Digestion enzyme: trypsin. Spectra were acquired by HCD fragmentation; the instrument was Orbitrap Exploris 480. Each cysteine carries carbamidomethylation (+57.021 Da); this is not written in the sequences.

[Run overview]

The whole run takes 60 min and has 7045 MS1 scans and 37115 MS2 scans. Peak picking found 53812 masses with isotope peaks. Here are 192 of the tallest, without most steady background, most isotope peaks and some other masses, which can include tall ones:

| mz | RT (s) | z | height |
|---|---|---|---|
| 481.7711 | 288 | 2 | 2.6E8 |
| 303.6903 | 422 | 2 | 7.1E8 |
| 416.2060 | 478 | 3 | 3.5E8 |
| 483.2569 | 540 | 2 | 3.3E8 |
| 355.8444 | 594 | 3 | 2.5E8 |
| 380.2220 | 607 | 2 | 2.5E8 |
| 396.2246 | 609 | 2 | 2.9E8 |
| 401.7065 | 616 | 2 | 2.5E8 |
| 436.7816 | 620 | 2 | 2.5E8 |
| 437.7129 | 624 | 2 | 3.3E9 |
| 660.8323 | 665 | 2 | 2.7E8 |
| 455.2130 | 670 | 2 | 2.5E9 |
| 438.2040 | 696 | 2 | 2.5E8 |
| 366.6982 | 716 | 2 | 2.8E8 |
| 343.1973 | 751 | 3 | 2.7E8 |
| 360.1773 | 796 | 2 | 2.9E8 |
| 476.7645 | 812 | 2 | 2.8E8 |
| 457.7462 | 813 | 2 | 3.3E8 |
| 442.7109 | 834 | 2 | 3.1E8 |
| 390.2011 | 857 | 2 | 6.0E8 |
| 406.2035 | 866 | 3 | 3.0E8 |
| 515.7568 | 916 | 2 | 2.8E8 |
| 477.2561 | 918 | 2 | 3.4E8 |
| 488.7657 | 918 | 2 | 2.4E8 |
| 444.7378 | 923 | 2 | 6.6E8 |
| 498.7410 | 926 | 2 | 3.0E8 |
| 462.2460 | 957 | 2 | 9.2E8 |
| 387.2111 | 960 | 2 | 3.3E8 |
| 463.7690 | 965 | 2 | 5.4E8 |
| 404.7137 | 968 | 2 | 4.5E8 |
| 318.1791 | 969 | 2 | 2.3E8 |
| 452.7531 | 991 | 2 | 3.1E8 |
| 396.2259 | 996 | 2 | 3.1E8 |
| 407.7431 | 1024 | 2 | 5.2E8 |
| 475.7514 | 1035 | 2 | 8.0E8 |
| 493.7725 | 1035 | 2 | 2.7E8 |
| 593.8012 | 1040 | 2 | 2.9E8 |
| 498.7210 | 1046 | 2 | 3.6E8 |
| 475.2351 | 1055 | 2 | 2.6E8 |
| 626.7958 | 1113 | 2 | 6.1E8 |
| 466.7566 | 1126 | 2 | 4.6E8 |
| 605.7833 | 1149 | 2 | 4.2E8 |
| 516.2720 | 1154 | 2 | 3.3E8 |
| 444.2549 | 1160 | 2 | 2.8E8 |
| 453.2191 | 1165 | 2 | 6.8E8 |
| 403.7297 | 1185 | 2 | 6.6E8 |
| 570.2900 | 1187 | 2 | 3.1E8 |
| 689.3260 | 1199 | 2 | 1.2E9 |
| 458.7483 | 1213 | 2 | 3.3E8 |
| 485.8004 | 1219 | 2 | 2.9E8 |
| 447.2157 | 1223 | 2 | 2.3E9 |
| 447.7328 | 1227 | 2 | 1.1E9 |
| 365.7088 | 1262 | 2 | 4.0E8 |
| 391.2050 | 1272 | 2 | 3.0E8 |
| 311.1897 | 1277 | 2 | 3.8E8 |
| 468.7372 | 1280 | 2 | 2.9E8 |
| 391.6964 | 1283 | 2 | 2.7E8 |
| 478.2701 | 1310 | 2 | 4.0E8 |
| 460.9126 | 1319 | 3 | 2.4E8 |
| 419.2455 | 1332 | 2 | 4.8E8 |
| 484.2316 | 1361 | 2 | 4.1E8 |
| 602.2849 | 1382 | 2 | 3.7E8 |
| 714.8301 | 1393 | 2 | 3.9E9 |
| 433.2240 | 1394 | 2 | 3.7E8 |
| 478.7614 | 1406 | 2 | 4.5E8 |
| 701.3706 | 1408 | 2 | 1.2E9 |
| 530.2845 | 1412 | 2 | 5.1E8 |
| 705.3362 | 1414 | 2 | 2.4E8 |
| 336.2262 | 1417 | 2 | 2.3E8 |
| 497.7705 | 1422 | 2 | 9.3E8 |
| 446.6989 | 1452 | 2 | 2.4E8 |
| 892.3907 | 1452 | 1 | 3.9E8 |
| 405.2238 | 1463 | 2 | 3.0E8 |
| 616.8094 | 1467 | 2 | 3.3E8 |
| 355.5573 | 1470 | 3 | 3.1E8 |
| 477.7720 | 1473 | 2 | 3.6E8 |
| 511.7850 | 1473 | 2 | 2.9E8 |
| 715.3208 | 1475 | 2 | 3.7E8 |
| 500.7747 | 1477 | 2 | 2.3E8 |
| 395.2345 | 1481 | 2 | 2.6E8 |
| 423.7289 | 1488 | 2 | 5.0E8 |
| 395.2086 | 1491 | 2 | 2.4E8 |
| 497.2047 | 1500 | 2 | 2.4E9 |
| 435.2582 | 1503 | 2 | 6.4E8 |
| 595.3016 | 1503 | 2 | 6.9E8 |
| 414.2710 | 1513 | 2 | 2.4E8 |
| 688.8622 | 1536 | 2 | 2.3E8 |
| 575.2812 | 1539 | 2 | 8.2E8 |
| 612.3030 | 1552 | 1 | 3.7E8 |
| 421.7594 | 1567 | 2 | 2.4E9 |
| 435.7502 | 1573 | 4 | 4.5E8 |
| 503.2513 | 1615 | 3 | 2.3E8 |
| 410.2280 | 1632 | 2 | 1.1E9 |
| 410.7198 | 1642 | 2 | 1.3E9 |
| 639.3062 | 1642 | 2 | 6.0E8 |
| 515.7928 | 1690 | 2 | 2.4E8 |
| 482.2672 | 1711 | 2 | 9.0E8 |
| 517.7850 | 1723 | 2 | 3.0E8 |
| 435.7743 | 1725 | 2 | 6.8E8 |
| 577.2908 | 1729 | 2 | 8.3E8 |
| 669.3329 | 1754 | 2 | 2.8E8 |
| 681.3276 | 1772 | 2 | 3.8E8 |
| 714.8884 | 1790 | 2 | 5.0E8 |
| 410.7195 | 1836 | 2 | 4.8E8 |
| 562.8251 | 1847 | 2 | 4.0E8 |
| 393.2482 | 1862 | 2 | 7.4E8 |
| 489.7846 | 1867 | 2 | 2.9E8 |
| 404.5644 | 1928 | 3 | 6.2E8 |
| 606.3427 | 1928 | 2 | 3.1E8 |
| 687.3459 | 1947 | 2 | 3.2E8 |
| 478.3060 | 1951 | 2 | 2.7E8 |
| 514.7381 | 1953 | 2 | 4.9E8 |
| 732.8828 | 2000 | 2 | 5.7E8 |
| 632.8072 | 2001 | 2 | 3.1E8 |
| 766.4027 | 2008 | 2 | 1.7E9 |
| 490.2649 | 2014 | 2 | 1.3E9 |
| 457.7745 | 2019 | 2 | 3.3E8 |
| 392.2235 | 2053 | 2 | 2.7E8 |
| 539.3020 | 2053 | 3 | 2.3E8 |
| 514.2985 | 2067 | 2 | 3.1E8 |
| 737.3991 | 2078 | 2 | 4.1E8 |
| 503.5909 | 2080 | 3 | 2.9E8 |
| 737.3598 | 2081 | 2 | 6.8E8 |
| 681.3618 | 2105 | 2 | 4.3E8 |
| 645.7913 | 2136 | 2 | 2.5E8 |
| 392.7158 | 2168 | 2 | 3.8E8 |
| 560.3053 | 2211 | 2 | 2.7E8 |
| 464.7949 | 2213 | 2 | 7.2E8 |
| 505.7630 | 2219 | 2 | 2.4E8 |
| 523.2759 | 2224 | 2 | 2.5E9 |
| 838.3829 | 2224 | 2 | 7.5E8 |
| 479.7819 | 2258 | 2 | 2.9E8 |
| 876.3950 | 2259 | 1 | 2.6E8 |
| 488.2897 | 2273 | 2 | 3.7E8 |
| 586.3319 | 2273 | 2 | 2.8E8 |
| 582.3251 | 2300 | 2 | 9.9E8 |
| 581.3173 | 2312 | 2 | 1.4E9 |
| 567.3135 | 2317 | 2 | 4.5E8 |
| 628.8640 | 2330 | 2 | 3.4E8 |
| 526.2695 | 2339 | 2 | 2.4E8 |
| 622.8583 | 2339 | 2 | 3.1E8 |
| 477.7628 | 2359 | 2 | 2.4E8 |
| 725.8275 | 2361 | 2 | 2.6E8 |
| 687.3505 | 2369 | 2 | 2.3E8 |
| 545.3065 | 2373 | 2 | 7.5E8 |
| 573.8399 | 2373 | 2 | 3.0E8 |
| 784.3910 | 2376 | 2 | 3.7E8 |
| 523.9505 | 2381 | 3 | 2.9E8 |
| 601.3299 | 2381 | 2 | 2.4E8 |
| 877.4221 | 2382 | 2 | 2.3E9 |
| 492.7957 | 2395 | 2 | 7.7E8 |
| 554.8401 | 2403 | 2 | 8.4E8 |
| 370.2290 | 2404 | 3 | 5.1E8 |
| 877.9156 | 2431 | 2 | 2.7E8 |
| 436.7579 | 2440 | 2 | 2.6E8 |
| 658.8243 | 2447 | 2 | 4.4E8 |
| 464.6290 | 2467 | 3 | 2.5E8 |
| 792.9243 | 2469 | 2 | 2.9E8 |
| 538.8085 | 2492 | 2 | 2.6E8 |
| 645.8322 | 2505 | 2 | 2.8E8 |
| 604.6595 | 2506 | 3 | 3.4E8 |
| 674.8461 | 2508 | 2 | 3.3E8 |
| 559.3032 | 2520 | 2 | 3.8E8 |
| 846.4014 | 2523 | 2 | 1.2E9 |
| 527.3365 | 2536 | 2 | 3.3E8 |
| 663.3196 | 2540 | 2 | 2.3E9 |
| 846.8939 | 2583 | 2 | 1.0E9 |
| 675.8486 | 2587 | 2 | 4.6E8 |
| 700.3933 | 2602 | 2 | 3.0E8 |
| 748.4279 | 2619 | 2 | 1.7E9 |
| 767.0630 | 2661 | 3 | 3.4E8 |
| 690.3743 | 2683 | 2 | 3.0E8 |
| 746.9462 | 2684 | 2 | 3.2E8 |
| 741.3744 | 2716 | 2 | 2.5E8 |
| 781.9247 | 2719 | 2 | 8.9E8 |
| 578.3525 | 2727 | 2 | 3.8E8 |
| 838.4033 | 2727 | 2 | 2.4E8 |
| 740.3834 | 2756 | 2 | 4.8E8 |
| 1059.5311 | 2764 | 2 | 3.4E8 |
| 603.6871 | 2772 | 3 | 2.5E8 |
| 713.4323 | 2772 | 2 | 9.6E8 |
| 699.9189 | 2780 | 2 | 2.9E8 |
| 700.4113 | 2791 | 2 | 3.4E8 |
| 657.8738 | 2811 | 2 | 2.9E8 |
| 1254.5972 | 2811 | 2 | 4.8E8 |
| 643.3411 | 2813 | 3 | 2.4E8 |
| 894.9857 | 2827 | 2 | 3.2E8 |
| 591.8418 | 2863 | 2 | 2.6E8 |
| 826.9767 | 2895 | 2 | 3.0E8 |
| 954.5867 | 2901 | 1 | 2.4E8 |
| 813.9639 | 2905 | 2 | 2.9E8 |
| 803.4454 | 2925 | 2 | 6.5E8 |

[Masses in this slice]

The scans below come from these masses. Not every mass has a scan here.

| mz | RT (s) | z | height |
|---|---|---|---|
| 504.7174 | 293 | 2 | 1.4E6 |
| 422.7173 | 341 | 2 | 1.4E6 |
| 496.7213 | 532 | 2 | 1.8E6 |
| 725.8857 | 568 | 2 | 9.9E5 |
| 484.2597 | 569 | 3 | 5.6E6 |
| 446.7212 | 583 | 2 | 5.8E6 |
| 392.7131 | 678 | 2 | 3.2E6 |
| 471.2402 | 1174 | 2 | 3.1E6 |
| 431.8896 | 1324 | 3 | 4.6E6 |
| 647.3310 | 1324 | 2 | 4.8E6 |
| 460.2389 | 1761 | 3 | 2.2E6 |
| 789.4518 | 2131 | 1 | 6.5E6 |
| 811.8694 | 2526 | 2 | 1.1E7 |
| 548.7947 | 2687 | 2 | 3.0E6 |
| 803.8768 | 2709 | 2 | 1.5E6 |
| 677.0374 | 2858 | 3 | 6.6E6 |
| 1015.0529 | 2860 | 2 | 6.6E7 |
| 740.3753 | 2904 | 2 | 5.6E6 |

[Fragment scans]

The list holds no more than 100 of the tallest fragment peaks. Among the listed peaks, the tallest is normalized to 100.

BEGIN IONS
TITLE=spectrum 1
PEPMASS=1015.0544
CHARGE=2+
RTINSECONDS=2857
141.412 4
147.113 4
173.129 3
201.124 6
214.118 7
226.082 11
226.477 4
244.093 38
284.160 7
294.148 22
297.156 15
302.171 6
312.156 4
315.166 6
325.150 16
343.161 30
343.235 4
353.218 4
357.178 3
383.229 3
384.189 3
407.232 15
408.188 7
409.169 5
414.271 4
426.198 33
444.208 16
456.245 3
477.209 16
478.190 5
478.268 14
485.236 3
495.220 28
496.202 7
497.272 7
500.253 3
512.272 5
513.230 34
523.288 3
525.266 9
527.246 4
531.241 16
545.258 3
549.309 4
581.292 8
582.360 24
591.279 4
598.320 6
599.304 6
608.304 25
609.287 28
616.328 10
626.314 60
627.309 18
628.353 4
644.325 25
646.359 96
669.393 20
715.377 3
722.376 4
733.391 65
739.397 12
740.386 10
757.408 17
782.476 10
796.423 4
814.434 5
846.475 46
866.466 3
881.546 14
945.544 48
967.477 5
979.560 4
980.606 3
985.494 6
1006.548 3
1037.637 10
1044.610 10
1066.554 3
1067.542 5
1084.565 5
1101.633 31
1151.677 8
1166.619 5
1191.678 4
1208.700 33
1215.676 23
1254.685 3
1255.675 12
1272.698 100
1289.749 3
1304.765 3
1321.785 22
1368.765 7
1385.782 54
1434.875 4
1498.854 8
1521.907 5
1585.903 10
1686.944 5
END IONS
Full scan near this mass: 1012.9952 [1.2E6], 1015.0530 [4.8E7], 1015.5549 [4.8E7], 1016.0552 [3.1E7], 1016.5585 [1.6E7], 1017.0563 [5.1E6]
Candidates, best first: {"ENVTSIIGNGVVLSPAALM[Oxidation]K": "99%"}
Fragment assignments: y(1) 147.113 | y(2) 294.148 | y(3) 407.232 | y(4) 478.268 | y(5) 549.309 | y(6) 646.359 | y(7) 733.391 | y(8) 846.475 | y(9) 945.544 | y(10) 1044.610 | y(11) 1101.633 | y(12) 1215.676 | y(13) 1272.698 | y(14) 1385.782 | y(15) 1498.854 | y(16) 1585.903 | y(17) 1686.944 | b(2) 244.093 | b(3) 343.161 | b(4) 444.208 | b(5) 531.241 | b(6) 644.325 | b(7) 757.408 | b(8) 814.434 | b(10) 985.494 | b(11) 1084.565 | y(3)-CH4SO 343.235 | y(4)-CH4SO 414.271 | y(6)-CH4SO 582.360 | y(7)-CH4SO 669.393 | y(7)-H2O 715.377 | y(8)-CH4SO 782.476 | y(9)-CH4SO 881.546 | y(11)-CH4SO 1037.637 | y(12)-CH4SO 1151.677 | y(13)-CH4SO 1208.700 | y(13)-H2O 1254.685 | y(13)-NH3 1255.675 | y(14)-CH4SO 1321.785 | y(14)-NH3 1368.765 | y(15)-CH4SO 1434.875 | y(16)-CH4SO 1521.907 | b(2)-H2O 226.082 | b(3)-H2O 325.150 | b(4)-H2O 426.198 | b(5)-H2O 513.230 | b(6)-H2O 626.314 | b(7)-H2O 739.397 | b(7)-NH3 740.386 | b(8)-H2O 796.423 | b(10)-H2O 967.477 | b(11)-H2O 1066.554 | b(11)-NH3 1067.542 | a(3) 315.166 | a(6) 616.328 | p-NH3^2+ 1006.548 | internal-VT-CO 173.129 | internal-VT 201.124 | internal-NV 214.118 | internal-TSI-H2O 284.160 | internal-TSI 302.171 | internal-PAAL 353.218 | internal-PAALM[Oxidation] 500.253

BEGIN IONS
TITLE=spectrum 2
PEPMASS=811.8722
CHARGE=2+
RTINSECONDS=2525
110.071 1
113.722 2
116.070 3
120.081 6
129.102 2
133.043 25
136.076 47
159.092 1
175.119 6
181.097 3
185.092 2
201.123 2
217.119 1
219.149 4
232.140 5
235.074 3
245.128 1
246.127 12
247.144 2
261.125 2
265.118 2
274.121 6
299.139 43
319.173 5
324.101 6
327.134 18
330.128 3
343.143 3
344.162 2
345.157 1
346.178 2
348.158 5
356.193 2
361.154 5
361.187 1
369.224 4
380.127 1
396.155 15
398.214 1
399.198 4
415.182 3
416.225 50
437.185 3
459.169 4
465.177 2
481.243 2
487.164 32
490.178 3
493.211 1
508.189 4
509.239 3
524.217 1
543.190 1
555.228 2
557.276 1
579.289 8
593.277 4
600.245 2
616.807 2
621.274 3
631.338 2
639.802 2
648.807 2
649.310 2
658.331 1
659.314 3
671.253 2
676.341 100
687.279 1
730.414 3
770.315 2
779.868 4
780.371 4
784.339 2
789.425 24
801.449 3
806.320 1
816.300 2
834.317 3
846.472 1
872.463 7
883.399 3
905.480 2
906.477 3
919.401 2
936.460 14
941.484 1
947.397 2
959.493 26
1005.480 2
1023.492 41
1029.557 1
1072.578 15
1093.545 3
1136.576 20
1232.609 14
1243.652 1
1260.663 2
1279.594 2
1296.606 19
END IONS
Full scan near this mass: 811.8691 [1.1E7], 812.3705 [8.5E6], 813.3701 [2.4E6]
Candidates, best first: {"YYCLSM[Oxidation]LPYPSGR": "99%"}
Fragment assignments: y(1) 175.119 | y(2) 232.140 | y(3) 319.173 | y(4) 416.225 | y(5) 579.289 | y(6) 676.341 | y(7) 789.425 | y(8) 936.460 | y(9) 1023.492 | y(10) 1136.576 | y(11) 1296.606 | y(11)^2+ 648.807 | b(2) 327.134 | b(3) 487.164 | b(4) 600.245 | b(5) 687.279 | b(6) 834.317 | b(7) 947.397 | y(4)-H2O 398.214 | y(4)-NH3 399.198 | y(6)-H2O 658.331 | y(6)-NH3 659.314 | y(8)-CH4SO 872.463 | y(9)-CH4SO 959.493 | y(9)-H2O 1005.480 | y(10)-CH4SO 1072.578 | y(11)-CH4SO 1232.609 | y(11)-CH4SO^2+ 616.807 | y(11)-H2O^2+ 639.802 | b(6)-CH4SO 770.315 | b(6)-H2O 816.300 | b(7)-CH4SO 883.399 | a(2) 299.139 | a(3) 459.169 | a(6) 806.320 | a(7) 919.401 | p-CH4SO^2+ 779.868 | internal-PS 185.092 | internal-LS 201.123 | internal-SM[Oxidation] 235.074 | internal-CL-CO 246.127 | internal-M[Oxidation]L 261.125 | internal-CL 274.121 | internal-YC 324.101 | internal-CLS-H2O 343.143 | internal-LSM[Oxidation] 348.158 | internal-CLS 361.154 | internal-YCL 437.185 | internal-CLSM[Oxidation] 508.189 | internal-YCLS 524.217 | Imm-C(cam) 133.043 | Imm-Y 136.076 | y(11)^2+ isotope 649.310 | p-CH4SO^2+ isotope 780.371

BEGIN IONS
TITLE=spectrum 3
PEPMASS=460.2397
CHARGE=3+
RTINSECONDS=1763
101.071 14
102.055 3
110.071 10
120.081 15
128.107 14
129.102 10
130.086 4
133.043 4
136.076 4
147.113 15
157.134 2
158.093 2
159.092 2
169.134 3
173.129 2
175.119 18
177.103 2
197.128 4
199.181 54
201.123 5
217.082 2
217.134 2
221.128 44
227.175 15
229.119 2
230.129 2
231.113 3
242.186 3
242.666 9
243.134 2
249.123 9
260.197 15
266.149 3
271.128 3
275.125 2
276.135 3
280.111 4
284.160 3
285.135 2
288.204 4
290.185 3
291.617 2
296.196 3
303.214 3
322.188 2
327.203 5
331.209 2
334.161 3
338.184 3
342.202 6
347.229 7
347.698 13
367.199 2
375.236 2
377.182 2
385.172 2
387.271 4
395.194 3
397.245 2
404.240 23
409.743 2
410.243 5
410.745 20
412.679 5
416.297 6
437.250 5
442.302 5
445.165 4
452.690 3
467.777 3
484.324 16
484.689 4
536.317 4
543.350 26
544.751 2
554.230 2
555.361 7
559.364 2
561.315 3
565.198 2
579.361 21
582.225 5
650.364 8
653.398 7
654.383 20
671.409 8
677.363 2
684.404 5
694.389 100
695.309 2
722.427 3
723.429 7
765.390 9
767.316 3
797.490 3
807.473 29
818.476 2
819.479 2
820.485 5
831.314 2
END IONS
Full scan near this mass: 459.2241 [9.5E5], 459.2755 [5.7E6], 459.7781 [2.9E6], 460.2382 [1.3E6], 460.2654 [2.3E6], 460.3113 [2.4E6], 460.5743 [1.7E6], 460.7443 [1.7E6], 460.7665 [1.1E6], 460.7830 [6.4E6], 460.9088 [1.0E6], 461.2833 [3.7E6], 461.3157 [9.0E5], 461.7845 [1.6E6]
Candidates, best first: {"CFHHLEAPVLR": "99%"}
Fragment assignments: y(1) 175.119 | y(2) 288.204 | y(3) 387.271 | y(4) 484.324 | y(4)^2+ 242.666 | y(5) 555.361 | y(6) 684.404 | y(7) 797.490 | y(8)^2+ 467.777 | b(3) 445.165 | b(4) 582.225 | b(4)^2+ 291.617 | b(5) 695.309 | b(6)^2+ 412.679 | y(1)-NH3 158.093 | a(1) 133.043 | a(2) 280.111 | a(4) 554.230 | Imm-E 102.055 | Imm-H 110.071 | Imm-F 120.081
Probable co-eluting peptide: TFQPSVLK, 2+, precursor 460.27. Ions: y(1) 147.113 | b(2) 249.123 | y(2) 260.197 | b(3) 377.182 | y(5) 543.350 | y(6) 671.409 | y(7) 818.476

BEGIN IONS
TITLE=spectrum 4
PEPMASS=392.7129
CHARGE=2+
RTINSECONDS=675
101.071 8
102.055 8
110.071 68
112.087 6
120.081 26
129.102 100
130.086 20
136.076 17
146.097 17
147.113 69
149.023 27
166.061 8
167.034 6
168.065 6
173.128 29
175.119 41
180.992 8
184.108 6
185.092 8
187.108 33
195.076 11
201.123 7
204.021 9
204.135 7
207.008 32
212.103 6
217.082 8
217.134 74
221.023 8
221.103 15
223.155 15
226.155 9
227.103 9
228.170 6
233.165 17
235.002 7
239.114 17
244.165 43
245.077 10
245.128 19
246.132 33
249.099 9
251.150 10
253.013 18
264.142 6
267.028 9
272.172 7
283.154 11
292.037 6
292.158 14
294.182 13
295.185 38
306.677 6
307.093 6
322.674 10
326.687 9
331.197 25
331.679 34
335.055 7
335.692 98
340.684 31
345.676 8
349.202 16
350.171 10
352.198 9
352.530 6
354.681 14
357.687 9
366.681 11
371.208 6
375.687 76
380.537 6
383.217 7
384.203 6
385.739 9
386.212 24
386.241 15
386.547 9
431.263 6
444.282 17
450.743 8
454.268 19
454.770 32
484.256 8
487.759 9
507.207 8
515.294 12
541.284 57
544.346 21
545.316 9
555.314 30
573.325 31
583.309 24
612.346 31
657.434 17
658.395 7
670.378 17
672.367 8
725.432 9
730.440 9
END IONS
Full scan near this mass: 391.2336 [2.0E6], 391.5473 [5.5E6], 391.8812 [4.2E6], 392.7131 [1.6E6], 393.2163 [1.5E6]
Candidates, best first: {"NPELSPK": "99%"}
Fragment assignments: y(1) 147.113 | y(2) 244.165 | y(3) 331.197 | y(4) 444.282 | y(5) 573.325 | y(6) 670.378 | y(6)^2+ 335.692 | b(2) 212.103 | y(1)-H2O 129.102 | y(1)-NH3 130.086 | y(2)-H2O 226.155 | y(5)-H2O 555.314 | y(6)-H2O^2+ 326.687 | b(2)-NH3 195.076 | a(2) 184.108 | p-NH3^2+ 384.203 | Imm-E 102.055

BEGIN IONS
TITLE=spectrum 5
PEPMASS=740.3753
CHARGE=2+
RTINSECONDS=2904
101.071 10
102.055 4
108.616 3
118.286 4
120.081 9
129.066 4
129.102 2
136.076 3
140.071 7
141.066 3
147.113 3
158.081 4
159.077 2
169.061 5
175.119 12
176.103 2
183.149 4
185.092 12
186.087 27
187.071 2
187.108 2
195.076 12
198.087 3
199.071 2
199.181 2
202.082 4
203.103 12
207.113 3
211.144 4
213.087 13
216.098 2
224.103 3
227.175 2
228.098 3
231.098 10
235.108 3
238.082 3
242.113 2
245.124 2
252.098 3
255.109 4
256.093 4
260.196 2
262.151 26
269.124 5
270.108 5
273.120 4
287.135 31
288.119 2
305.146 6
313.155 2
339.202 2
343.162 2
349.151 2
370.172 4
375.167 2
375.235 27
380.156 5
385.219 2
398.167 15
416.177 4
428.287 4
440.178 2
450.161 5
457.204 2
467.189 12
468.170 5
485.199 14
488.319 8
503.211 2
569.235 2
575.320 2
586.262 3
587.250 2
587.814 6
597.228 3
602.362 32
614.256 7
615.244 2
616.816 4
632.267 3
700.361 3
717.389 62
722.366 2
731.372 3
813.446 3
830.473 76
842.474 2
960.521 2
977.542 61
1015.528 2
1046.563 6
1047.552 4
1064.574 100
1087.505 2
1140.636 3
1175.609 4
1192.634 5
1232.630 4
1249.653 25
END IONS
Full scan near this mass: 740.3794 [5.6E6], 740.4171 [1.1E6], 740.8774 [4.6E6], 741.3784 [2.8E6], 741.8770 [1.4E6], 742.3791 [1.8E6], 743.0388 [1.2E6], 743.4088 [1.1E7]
Candidates, best first: {"ETGQSFLDNILSR": "99%"}
Fragment assignments: y(1) 175.119 | y(2) 262.151 | y(3) 375.235 | y(4) 488.319 | y(5) 602.362 | y(6) 717.389 | y(7) 830.473 | y(8) 977.542 | y(9) 1064.574 | y(10) 1192.634 | y(11) 1249.653 | b(2) 231.098 | b(3) 288.119 | b(4) 416.177 | b(5) 503.211 | y(2)-NH3 245.124 | y(6)-NH3 700.361 | y(7)-NH3 813.446 | y(8)-NH3 960.521 | y(9)-H2O 1046.563 | y(9)-NH3 1047.552 | y(10)-NH3 1175.609 | y(10)-H2O^2+ 587.814 | y(11)-NH3 1232.630 | y(11)-NH3^2+ 616.816 | b(2)-H2O 213.087 | b(3)-H2O 270.108 | b(4)-H2O 398.167 | b(5)-H2O 485.199 | b(6)-H2O 632.267 | b(10)-H2O 1087.505 | a(1) 102.055 | a(2) 203.103 | p-H2O^2+ 731.372 | internal-TG-H2O 141.066 | internal-TG 159.077 | internal-GQ 186.087 | internal-QS-H2O 198.087 | internal-IL-CO 199.181 | internal-SF-CO 207.113 | internal-QS 216.098 | internal-IL 227.175 | internal-SF 235.108 | internal-GQS-H2O 255.109 | internal-TGQ-H2O 269.124 | internal-GQS 273.120 | internal-TGQ 287.135 | internal-LDN 343.162 | Imm-Q 101.071 | Imm-F 120.081

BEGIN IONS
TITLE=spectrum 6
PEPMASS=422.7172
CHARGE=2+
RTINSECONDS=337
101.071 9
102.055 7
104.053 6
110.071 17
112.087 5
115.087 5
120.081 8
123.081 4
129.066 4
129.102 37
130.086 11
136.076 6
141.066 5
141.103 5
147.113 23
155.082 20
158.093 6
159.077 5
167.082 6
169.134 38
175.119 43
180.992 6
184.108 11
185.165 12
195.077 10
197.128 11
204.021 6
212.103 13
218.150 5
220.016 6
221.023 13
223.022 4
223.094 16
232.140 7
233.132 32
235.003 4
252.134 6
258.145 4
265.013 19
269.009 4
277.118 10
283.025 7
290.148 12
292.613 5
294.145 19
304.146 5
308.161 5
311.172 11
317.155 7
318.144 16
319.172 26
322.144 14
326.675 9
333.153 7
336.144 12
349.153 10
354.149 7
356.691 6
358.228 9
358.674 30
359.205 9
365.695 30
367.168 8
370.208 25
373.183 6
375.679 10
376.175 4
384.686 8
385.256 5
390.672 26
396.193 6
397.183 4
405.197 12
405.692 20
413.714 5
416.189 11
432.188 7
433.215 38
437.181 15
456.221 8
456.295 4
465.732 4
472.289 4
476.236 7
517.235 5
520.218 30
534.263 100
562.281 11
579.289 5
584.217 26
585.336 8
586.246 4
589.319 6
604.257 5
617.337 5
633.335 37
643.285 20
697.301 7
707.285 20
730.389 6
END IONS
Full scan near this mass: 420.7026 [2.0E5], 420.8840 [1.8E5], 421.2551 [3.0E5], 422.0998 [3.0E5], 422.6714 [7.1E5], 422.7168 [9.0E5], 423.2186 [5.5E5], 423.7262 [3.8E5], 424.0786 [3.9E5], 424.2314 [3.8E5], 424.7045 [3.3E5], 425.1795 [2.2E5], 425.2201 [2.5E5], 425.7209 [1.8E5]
Candidates, best first: {"NPVTNSGR": "99%"}
Fragment assignments: y(1) 175.119 | y(2) 232.140 | y(3) 319.172 | y(4) 433.215 | y(5) 534.263 | y(6) 633.335 | y(7) 730.389 | y(7)^2+ 365.695 | b(2) 212.103 | b(3) 311.172 | y(1)-NH3 158.093 | y(4)-NH3 416.189 | y(5)-NH3 517.235 | y(6)-H2O^2+ 308.161 | y(7)-H2O^2+ 356.691 | b(2)-NH3 195.077 | b(3)-NH3 294.145 | a(2) 184.108 | p-H2O^2+ 413.714 | Imm-R-NH3 112.087

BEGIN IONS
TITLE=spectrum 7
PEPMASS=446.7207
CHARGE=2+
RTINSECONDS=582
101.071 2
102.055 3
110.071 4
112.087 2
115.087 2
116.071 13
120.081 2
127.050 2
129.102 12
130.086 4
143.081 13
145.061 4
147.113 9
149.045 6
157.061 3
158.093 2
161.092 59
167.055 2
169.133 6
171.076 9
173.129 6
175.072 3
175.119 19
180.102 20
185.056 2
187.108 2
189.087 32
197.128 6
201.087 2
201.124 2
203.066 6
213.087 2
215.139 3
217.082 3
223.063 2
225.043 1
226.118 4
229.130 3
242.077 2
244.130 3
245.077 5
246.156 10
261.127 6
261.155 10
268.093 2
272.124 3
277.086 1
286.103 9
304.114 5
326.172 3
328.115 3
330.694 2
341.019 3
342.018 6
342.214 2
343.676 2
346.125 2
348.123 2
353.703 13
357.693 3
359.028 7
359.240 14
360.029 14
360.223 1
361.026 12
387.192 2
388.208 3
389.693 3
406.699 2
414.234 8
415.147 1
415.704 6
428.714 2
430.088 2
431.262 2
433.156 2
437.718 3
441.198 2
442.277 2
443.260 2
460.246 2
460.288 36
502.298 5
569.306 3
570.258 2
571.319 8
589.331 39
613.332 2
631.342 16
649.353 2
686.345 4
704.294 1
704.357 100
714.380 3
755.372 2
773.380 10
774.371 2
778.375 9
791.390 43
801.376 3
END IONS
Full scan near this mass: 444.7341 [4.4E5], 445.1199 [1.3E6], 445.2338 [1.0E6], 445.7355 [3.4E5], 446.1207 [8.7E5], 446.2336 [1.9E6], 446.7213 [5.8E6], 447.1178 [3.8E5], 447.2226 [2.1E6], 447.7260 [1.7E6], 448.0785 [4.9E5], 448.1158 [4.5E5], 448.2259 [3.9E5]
Candidates, best first: {"TSDETLAR": "99%"}
Fragment assignments: y(1) 175.119 | y(2) 246.156 | y(3) 359.240 | y(4) 460.288 | y(5) 589.331 | y(6) 704.357 | y(7) 791.390 | b(2) 189.087 | b(3) 304.114 | b(4) 433.156 | y(1)-NH3 158.093 | y(2)-NH3 229.130 | y(3)-NH3 342.214 | y(4)-H2O 442.277 | y(4)-NH3 443.260 | y(5)-H2O 571.319 | y(6)-H2O 686.345 | y(6)-H2O^2+ 343.676 | y(7)-H2O 773.380 | y(7)-H2O^2+ 387.192 | b(2)-H2O 171.076 | b(3)-H2O 286.103 | b(4)-H2O 415.147 | a(2) 161.092 | p-H2O^2+ 437.718 | internal-SD-CO 175.072 | internal-SD-H2O 185.056 | internal-TL-H2O 197.128 | internal-SD 203.066 | internal-TL 215.139 | internal-DE-CO 217.082 | internal-DE 245.077 | internal-DET-H2O 328.115 | internal-DET 346.125 | Imm-E 102.055 | Imm-R-NH3 112.087
Probable co-eluting peptide: LM[Oxidation]EAAVNK, 2+, precursor 446.23. Ions: y(1) 147.113 | b(2) 261.127 | y(2) 261.155 | y(3) 360.223 | y(4) 431.262 | y(5) 502.298 | y(6) 631.342 | y(7) 778.375

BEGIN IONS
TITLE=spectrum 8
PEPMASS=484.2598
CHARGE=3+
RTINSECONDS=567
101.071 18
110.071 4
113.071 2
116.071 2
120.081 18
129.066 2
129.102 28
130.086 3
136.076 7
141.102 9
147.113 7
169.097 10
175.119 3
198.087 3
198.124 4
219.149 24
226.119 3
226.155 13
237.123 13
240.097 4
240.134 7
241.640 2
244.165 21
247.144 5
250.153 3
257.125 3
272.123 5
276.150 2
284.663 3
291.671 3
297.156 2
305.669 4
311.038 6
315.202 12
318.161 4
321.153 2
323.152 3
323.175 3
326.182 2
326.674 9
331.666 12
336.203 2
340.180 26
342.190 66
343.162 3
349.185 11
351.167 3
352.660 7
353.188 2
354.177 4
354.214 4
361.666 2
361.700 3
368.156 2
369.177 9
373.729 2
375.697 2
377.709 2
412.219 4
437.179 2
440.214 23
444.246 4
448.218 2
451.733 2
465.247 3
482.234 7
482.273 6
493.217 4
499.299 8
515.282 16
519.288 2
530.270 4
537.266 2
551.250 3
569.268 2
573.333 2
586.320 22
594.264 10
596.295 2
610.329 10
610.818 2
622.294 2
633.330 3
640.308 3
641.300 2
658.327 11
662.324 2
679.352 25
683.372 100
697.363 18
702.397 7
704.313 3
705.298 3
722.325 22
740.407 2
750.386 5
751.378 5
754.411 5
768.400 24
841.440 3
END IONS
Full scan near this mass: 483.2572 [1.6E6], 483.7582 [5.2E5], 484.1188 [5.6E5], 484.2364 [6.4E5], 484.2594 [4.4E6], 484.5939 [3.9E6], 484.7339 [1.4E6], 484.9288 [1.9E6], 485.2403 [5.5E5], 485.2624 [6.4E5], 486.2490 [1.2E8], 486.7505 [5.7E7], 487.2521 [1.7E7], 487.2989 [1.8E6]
Candidates, best first: {"KPQQQSAPAAEAPK": "99%"}
Fragment assignments: y(1) 147.113 | y(2) 244.165 | y(3) 315.202 | y(4) 444.246 | y(5) 515.282 | y(6) 586.320 | y(7) 683.372 | y(7)^2+ 342.190 | y(8) 754.411 | y(8)^2+ 377.709 | y(9) 841.440 | b(2) 226.155 | b(3) 354.214 | b(4) 482.273 | b(4)^2+ 241.640 | b(5) 610.329 | b(5)^2+ 305.669 | b(6) 697.363 | b(6)^2+ 349.185 | b(7) 768.400 | y(1)-H2O 129.102 | y(1)-NH3 130.086 | y(9)-H2O^2+ 412.219 | b(3)-H2O 336.203 | b(3)-NH3^2+ 169.097 | b(4)-NH3 465.247 | b(5)-NH3^2+ 297.156 | b(6)-H2O 679.352 | b(6)-H2O^2+ 340.180 | b(7)-H2O 750.386 | b(7)-NH3 751.378 | b(7)-H2O^2+ 375.697 | a(7) 740.407 | internal-PQ-CO 198.124 | internal-PQ 226.119 | internal-APA 240.134 | internal-QQ 257.125 | internal-AAE 272.123 | internal-AAEA 343.162 | internal-PQQ 354.177 | internal-PAAE 369.177 | internal-PAAEA 440.214 | internal-PQQQ 482.234 | internal-PAAEAP 537.266 | internal-PQQQS 569.268 | internal-PQQQSA 640.308 | Imm-Q 101.071

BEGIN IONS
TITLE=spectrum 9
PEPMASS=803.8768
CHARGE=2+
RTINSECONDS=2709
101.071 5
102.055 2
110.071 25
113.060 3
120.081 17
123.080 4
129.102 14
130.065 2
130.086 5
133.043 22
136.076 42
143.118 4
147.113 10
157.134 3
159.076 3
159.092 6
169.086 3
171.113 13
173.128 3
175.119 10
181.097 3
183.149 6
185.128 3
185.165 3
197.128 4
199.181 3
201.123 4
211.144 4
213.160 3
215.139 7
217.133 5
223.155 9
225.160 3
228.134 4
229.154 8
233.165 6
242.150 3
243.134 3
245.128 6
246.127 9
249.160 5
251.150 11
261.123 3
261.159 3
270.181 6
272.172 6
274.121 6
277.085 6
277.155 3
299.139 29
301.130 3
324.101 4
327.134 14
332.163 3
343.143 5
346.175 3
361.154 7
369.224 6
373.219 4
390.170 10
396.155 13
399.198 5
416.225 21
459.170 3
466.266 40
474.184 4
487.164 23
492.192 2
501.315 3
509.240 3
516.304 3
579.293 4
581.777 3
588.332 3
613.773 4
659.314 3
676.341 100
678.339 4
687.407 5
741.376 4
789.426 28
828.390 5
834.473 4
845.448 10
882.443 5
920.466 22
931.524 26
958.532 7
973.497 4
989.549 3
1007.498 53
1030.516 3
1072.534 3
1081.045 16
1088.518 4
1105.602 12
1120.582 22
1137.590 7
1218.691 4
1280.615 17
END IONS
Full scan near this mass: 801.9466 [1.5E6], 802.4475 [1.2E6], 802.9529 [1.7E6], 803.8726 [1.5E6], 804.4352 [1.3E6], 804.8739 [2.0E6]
Against scan 2, the neutral mass is about 15.99 Da lighter. Shared peaks include scan 2's b(2), b(3), y(1), y(4), y(5), y(6) and y(7). Shifted by that mass: scan 2's y(8) to 920.466, y(9) to 1007.498, y(10) to 1120.582, y(11) to 1280.615.
Candidates, best first: {"YYCLSMLPYPSGR": "99%"}
Fragment assignments: y(1) 175.119 | y(4) 416.225 | y(5) 579.293 | y(6) 676.341 | y(7) 789.426 | y(8) 920.466 | y(9) 1007.498 | y(10) 1120.582 | y(11) 1280.615 | b(2) 327.134 | b(3) 487.164 | y(4)-NH3 399.198 | y(6)-NH3 659.314 | a(2) 299.139 | a(3) 459.170 | internal-LS-CO 173.128 | internal-LP-CO 183.149 | internal-LS 201.123 | internal-LP 211.144 | internal-CL-CO 246.127 | internal-PY 261.123 | internal-CL 274.121 | internal-YC 324.101 | internal-LSM 332.163 | internal-CLS-H2O 343.143 | internal-CLS 361.154 | internal-CLSM 492.192 | Imm-C(cam) 133.043 | Imm-Y 136.076

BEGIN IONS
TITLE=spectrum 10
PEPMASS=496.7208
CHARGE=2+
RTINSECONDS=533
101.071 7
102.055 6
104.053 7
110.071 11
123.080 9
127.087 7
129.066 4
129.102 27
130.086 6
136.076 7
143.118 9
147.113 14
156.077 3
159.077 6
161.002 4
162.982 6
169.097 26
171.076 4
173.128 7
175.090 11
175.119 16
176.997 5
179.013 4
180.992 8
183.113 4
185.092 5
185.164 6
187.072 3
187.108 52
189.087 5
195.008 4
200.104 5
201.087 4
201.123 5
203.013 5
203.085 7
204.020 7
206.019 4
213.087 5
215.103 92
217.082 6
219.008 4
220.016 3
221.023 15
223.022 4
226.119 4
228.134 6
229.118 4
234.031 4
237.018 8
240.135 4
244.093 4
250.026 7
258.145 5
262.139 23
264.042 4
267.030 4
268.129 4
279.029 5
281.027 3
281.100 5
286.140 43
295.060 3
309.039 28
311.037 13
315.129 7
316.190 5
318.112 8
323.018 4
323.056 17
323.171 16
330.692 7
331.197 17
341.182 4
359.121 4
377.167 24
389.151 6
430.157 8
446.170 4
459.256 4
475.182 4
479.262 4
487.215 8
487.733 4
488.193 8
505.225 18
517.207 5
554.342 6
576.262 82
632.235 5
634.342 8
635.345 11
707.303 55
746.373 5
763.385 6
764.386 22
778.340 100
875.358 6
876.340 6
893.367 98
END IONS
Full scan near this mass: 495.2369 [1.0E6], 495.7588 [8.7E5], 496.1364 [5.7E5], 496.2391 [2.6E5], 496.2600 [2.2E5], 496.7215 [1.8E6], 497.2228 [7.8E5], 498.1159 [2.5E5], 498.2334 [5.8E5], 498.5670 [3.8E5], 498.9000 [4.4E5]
Candidates, best first: {"VDAMAQDDK": "99%"}
Fragment assignments: y(1) 147.113 | y(2) 262.139 | y(3) 377.167 | y(4) 505.225 | y(5) 576.262 | y(6) 707.303 | y(7) 778.340 | y(8) 893.367 | b(2) 215.103 | b(3) 286.140 | y(1)-H2O 129.102 | y(1)-NH3 130.086 | y(4)-H2O 487.215 | y(8)-H2O 875.358 | y(8)-NH3 876.340 | b(3)-H2O 268.129 | a(2) 187.108 | a(3) 258.145 | internal-DA-CO 159.077 | internal-AM-CO 175.090 | internal-DA 187.072 | internal-AQ 200.104 | internal-AM 203.085 | internal-QD 244.093 | internal-AQD 315.129 | internal-DAM 318.112 | internal-QDD 359.121 | internal-DAMA 389.151 | internal-AQDD 430.157 | internal-MAQD 446.170 | Imm-Q 101.071 | Imm-M 104.053

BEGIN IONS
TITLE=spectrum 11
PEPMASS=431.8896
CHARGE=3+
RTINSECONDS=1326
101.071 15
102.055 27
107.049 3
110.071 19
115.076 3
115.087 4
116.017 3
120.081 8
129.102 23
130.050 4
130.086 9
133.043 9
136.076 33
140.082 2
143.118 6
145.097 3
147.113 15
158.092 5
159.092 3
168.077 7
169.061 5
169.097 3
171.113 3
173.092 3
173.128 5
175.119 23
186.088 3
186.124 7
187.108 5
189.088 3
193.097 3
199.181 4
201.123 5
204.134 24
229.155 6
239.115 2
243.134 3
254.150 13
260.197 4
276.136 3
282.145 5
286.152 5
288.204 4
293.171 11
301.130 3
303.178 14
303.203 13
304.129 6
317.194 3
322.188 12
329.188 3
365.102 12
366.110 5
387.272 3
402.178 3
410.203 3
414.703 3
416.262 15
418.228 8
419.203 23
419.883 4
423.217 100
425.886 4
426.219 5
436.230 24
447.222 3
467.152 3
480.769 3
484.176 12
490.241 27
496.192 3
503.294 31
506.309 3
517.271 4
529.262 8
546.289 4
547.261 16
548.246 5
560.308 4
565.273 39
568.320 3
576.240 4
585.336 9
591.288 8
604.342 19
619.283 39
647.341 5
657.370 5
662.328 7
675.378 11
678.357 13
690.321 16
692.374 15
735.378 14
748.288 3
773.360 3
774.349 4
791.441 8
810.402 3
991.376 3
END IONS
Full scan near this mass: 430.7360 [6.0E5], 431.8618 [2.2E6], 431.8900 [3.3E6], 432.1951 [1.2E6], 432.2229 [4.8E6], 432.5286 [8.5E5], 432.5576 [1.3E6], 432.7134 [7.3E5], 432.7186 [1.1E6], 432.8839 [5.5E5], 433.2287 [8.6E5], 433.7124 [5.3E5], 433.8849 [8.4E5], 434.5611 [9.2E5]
Candidates, best first: {"RFDAEATSLQR": "99%"}
Fragment assignments: y(1) 175.119 | y(2) 303.178 | y(3) 416.262 | y(4) 503.294 | y(5) 604.342 | y(6) 675.378 | b(3) 419.203 | b(4) 490.241 | b(5) 619.283 | b(6) 690.321 | y(1)-NH3 158.092 | y(2)-NH3 286.152 | y(6)-H2O 657.370 | y(6)-H2O^2+ 329.188 | b(3)-NH3 402.178 | b(7)-H2O 773.360 | b(7)-NH3 774.349 | a(5) 591.288 | a(6) 662.328 | p-H2O^3+ 425.886 | Imm-Q 101.071 | Imm-E 102.055 | Imm-F 120.081 | p-H2O^3+ isotope 426.219
Probable co-eluting peptide: CWHYTQDVGK, 3+, precursor 431.86. Ions: y(1) 147.113 | y(2) 204.134 | y(3) 303.203 | y(4) 418.228 | b(3) 484.176 | y(5) 546.289 | b(5) 748.288 | y(7) 810.402 | b(7) 991.376

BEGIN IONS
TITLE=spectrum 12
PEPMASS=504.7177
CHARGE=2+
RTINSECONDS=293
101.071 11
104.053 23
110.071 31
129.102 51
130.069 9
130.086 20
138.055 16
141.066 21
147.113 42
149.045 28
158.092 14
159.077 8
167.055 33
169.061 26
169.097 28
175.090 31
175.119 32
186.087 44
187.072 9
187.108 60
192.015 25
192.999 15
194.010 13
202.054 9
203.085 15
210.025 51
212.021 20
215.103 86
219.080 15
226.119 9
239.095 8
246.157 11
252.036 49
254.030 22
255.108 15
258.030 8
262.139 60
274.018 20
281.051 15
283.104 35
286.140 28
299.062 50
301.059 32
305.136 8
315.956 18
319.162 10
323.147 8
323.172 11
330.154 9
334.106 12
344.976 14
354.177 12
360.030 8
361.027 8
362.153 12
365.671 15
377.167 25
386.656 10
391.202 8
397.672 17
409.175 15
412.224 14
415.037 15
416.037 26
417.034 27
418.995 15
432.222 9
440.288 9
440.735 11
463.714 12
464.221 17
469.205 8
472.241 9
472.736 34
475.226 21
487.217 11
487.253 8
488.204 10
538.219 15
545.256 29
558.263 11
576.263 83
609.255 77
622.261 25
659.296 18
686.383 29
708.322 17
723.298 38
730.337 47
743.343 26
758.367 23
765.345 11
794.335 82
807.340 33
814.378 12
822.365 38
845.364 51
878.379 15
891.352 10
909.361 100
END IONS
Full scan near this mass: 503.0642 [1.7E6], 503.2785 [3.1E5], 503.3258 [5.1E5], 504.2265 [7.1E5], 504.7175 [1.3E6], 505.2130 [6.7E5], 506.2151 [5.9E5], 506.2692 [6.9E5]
Relative to scan 10, the neutral mass is about 15.99 Da heavier. Shared peaks include that scan's b(2), b(3), y(1), y(2), y(3) and y(5). Shifted by that mass: that scan's y(6) to 723.298, y(7) to 794.335, y(8) to 909.361.
Candidates, best first: {"VDAM[Oxidation]AQDDK": "99%"}
Fragment assignments: y(1) 147.113 | y(2) 262.139 | y(3) 377.167 | y(5) 576.263 | y(6) 723.298 | y(6)^2+ 362.153 | y(7) 794.335 | y(7)^2+ 397.672 | y(8) 909.361 | b(2) 215.103 | b(3) 286.140 | y(1)-H2O 129.102 | y(1)-NH3 130.086 | y(4)-H2O 487.217 | y(4)-NH3 488.204 | y(6)-CH4SO 659.296 | y(6)-CH4SO^2+ 330.154 | y(7)-CH4SO 730.337 | y(7)-CH4SO^2+ 365.671 | y(8)-CH4SO 845.364 | y(8)-H2O 891.352 | a(2) 187.108 | internal-DAM[Oxidation] 334.106 | Imm-Q 101.071 | Imm-M 104.053
Probable co-eluting peptide: ANGGVAEM[Oxidation]DK, 2+, precursor 504.23. Ions: b(2) 186.087 | y(3) 409.175 | y(4) 538.219 | y(5) 609.255 | y(6) 708.322 | y(7) 765.345 | y(8) 822.365

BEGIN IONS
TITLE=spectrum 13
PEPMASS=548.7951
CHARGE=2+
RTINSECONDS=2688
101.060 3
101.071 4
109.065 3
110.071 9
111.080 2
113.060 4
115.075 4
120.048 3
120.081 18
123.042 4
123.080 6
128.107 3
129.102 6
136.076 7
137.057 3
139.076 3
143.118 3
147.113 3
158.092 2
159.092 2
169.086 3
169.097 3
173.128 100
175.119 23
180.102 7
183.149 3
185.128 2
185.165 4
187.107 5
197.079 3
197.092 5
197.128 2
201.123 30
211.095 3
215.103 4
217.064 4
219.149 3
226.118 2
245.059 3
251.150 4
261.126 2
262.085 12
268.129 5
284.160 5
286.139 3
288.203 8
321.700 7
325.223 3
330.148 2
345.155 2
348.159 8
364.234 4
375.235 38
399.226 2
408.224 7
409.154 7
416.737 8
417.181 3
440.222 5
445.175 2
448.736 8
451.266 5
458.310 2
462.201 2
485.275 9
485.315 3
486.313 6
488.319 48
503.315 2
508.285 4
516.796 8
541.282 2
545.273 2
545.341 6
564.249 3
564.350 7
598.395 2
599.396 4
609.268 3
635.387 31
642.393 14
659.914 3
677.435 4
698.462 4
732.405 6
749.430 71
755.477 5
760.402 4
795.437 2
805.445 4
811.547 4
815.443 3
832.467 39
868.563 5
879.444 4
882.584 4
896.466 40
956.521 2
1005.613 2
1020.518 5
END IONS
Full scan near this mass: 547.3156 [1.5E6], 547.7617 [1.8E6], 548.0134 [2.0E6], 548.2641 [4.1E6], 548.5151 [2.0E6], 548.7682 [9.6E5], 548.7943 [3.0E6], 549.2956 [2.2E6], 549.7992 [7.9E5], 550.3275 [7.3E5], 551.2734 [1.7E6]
Candidates, best first: {"SLM[Oxidation]NFLSLR": "99%"}
Fragment assignments: y(1) 175.119 | y(2) 288.203 | y(3) 375.235 | y(4) 488.319 | y(5) 635.387 | y(6) 749.430 | y(7) 896.466 | y(7)^2+ 448.736 | b(2) 201.123 | b(3) 348.159 | b(4) 462.201 | b(5) 609.268 | y(1)-NH3 158.092 | y(6)-NH3 732.405 | y(7)-CH4SO 832.467 | y(7)-NH3 879.444 | y(7)-CH4SO^2+ 416.737 | y(7)-NH3^2+ 440.222 | b(3)-CH4SO 284.160 | b(3)-H2O 330.148 | b(4)-NH3 445.175 | b(5)-CH4SO 545.273 | a(2) 173.128 | p-CH4SO^2+ 516.796 | internal-LM[Oxidation] 261.126 | internal-M[Oxidation]N 262.085 | internal-M[Oxidation]NF 409.154 | Imm-F 120.081

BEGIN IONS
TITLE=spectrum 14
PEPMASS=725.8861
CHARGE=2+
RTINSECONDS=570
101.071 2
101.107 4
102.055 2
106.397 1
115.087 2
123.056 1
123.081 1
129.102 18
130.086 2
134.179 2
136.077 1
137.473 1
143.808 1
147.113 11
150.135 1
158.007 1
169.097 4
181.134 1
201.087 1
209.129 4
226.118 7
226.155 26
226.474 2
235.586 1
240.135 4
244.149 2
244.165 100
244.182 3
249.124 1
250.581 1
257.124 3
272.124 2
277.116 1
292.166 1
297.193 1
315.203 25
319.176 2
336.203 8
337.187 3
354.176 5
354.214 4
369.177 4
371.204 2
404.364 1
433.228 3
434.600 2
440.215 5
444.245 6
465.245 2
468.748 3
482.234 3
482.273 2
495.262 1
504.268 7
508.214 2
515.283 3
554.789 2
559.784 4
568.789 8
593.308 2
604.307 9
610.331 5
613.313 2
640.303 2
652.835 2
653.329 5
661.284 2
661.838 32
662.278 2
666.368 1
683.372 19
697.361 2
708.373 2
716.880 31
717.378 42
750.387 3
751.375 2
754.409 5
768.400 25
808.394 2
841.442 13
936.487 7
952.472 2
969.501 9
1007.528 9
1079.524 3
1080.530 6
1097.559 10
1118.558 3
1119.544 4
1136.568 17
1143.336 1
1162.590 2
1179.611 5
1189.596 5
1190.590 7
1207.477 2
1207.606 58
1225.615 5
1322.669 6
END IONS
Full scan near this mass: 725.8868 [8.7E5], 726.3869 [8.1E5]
The same neutral mass as scan 8, in a different charge state and at about the same time. Recurring here: scan 8's y(1), y(2), y(3), y(4), y(5), y(7), y(8) and y(9).
Candidates, best first: {"KPQQQSAPAAEAPK": "99%"}
Fragment assignments: y(1) 147.113 | y(2) 244.165 | y(3) 315.203 | y(4) 444.245 | y(5) 515.283 | y(7) 683.372 | y(8) 754.409 | y(9) 841.442 | y(10) 969.501 | y(11) 1097.559 | y(12) 1225.615 | y(12)^2+ 613.313 | y(13) 1322.669 | y(13)^2+ 661.838 | b(2) 226.155 | b(3) 354.214 | b(4) 482.273 | b(5) 610.331 | b(6) 697.361 | b(7) 768.400 | b(8)^2+ 433.228 | b(9) 936.487 | b(9)^2+ 468.748 | b(10) 1007.528 | b(10)^2+ 504.268 | b(11) 1136.568 | b(11)^2+ 568.789 | b(12) 1207.606 | b(12)^2+ 604.307 | b(13)^2+ 652.835 | y(1)-H2O 129.102 | y(1)-NH3 130.086 | y(3)-H2O 297.193 | y(10)-NH3 952.472 | y(11)-NH3 1080.530 | y(13)-NH3^2+ 653.329 | b(2)-NH3 209.129 | b(3)-H2O 336.203 | b(3)-NH3 337.187 | b(4)-NH3 465.245 | b(5)-NH3 593.308 | b(7)-H2O 750.387 | b(7)-NH3 751.375 | b(10)-H2O^2+ 495.262 | b(11)-H2O 1118.558 | b(11)-NH3 1119.544 | b(11)-H2O^2+ 559.784 | b(12)-H2O 1189.596 | b(12)-NH3 1190.590 | a(1) 101.107 | a(12) 1179.611 | p-H2O^2+ 716.880 | p-NH3^2+ 717.378 | internal-AP 169.097 | internal-AE 201.087 | internal-PQ 226.118 | internal-APA 240.135 | internal-QQ 257.124 | internal-AAE 272.124 | internal-PQQ 354.176 | internal-PAAE 369.177 | internal-PAAEA 440.215 | internal-PQQQ 482.234 | internal-PQQQSA 640.303 | Imm-Q 101.071 | Imm-E 102.055

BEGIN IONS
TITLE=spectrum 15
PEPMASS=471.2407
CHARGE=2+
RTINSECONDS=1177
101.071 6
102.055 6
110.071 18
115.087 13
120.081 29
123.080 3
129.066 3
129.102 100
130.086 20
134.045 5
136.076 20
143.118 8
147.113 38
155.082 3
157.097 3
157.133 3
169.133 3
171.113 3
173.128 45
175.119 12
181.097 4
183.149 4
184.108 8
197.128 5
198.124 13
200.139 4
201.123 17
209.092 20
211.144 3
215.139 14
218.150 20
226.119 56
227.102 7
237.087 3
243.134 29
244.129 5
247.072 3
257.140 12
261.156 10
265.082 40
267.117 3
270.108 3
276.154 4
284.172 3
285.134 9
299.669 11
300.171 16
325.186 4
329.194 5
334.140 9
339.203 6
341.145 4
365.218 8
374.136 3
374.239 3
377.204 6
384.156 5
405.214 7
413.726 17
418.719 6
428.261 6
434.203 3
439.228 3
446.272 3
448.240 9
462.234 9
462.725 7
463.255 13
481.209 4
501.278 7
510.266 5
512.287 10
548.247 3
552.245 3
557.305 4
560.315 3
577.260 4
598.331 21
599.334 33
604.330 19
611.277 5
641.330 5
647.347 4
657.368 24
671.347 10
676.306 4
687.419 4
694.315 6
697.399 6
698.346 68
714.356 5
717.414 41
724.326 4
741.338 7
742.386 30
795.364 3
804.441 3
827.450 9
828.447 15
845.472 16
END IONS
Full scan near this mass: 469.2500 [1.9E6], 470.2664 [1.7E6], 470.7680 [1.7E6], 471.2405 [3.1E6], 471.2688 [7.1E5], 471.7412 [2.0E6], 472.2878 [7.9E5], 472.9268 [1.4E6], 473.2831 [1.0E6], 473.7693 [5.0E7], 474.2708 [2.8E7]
Candidates, best first: {"DKGEFFAK": "99%"}
Fragment assignments: y(1) 147.113 | y(2) 218.150 | y(3) 365.218 | y(4) 512.287 | y(5) 641.330 | y(6) 698.346 | y(7)^2+ 413.726 | b(2) 244.129 | b(5) 577.260 | b(6) 724.326 | b(7) 795.364 | y(1)-H2O 129.102 | y(1)-NH3 130.086 | y(2)-H2O 200.139 | y(2)-NH3 201.123 | y(7)-NH3^2+ 405.214 | b(2)-H2O 226.119 | b(2)-NH3 227.102 | p-H2O^2+ 462.234 | p-NH3^2+ 462.725 | internal-GEF 334.140 | internal-GEFF 481.209 | Imm-E 102.055 | Imm-F 120.081

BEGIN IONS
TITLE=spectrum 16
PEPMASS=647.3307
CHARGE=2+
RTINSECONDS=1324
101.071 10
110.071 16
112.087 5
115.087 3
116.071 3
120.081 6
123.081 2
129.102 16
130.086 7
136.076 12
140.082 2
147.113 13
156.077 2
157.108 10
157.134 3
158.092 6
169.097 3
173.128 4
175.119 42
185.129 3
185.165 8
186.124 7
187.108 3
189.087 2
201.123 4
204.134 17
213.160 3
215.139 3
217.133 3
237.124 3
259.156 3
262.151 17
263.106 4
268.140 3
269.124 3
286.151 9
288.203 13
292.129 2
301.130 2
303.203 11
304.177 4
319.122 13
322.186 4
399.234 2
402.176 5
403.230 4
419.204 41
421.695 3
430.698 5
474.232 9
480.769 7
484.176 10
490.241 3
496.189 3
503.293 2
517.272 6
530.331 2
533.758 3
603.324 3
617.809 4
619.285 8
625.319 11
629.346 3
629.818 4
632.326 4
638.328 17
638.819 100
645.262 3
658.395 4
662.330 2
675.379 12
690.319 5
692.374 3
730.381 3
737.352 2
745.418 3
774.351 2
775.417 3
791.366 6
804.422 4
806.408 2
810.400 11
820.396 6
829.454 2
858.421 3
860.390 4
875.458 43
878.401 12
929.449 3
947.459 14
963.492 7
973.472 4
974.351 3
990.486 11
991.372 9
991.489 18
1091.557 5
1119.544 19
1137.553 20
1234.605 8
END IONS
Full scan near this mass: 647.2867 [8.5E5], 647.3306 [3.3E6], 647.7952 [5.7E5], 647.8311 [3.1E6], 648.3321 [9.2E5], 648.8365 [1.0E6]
The same neutral mass as scan 11, in a different charge state and at about the same time. The peaks in common include scan 11's b(3), b(4), b(5), b(6), y(1), y(4) and y(6).
Candidates, best first: {"RFDAEATSLQR": "99%"}
Fragment assignments: y(1) 175.119 | y(4) 503.293 | y(6) 675.379 | y(7) 804.422 | y(8) 875.458 | y(9) 990.486 | y(10) 1137.553 | b(2) 304.177 | b(3) 419.204 | b(4) 490.241 | b(5) 619.285 | b(6) 690.319 | b(7) 791.366 | b(8) 878.401 | b(9) 991.489 | b(10) 1119.544 | y(1)-H2O 157.108 | y(1)-NH3 158.092 | y(2)-NH3 286.151 | y(3)-NH3 399.234 | b(3)-NH3 402.176 | b(8)-H2O 860.390 | b(8)-H2O^2+ 430.698 | b(9)-H2O 973.472 | a(6) 662.330 | a(9) 963.492 | p-H2O^2+ 638.328 | p-NH3^2+ 638.819 | internal-SL-CO 173.128 | internal-TS 189.087 | internal-SL 201.123 | Imm-Q 101.071 | Imm-R-NH3 112.087 | Imm-F 120.081

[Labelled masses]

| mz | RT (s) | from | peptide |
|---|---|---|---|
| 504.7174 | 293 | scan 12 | VDAM[Oxidation]AQDDK |
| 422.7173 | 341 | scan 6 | NPVTNSGR |
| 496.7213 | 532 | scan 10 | VDAMAQDDK |
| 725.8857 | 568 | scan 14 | KPQQQSAPAAEAPK |
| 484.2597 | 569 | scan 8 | KPQQQSAPAAEAPK |
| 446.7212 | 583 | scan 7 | TSDETLAR |
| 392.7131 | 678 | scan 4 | NPELSPK |
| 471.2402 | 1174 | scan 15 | DKGEFFAK |
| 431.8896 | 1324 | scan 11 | RFDAEATSLQR |
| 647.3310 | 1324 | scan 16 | RFDAEATSLQR |
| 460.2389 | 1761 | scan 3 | CFHHLEAPVLR |
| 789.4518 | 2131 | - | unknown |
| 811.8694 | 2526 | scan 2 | YYCLSM[Oxidation]LPYPSGR |
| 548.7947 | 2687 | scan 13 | SLM[Oxidation]NFLSLR |
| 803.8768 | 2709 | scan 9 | YYCLSMLPYPSGR |
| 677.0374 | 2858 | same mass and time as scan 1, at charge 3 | ENVTSIIGNGVVLSPAALM[Oxidation]K |
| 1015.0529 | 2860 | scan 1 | ENVTSIIGNGVVLSPAALM[Oxidation]K |
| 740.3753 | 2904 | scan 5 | ETGQSFLDNILSR |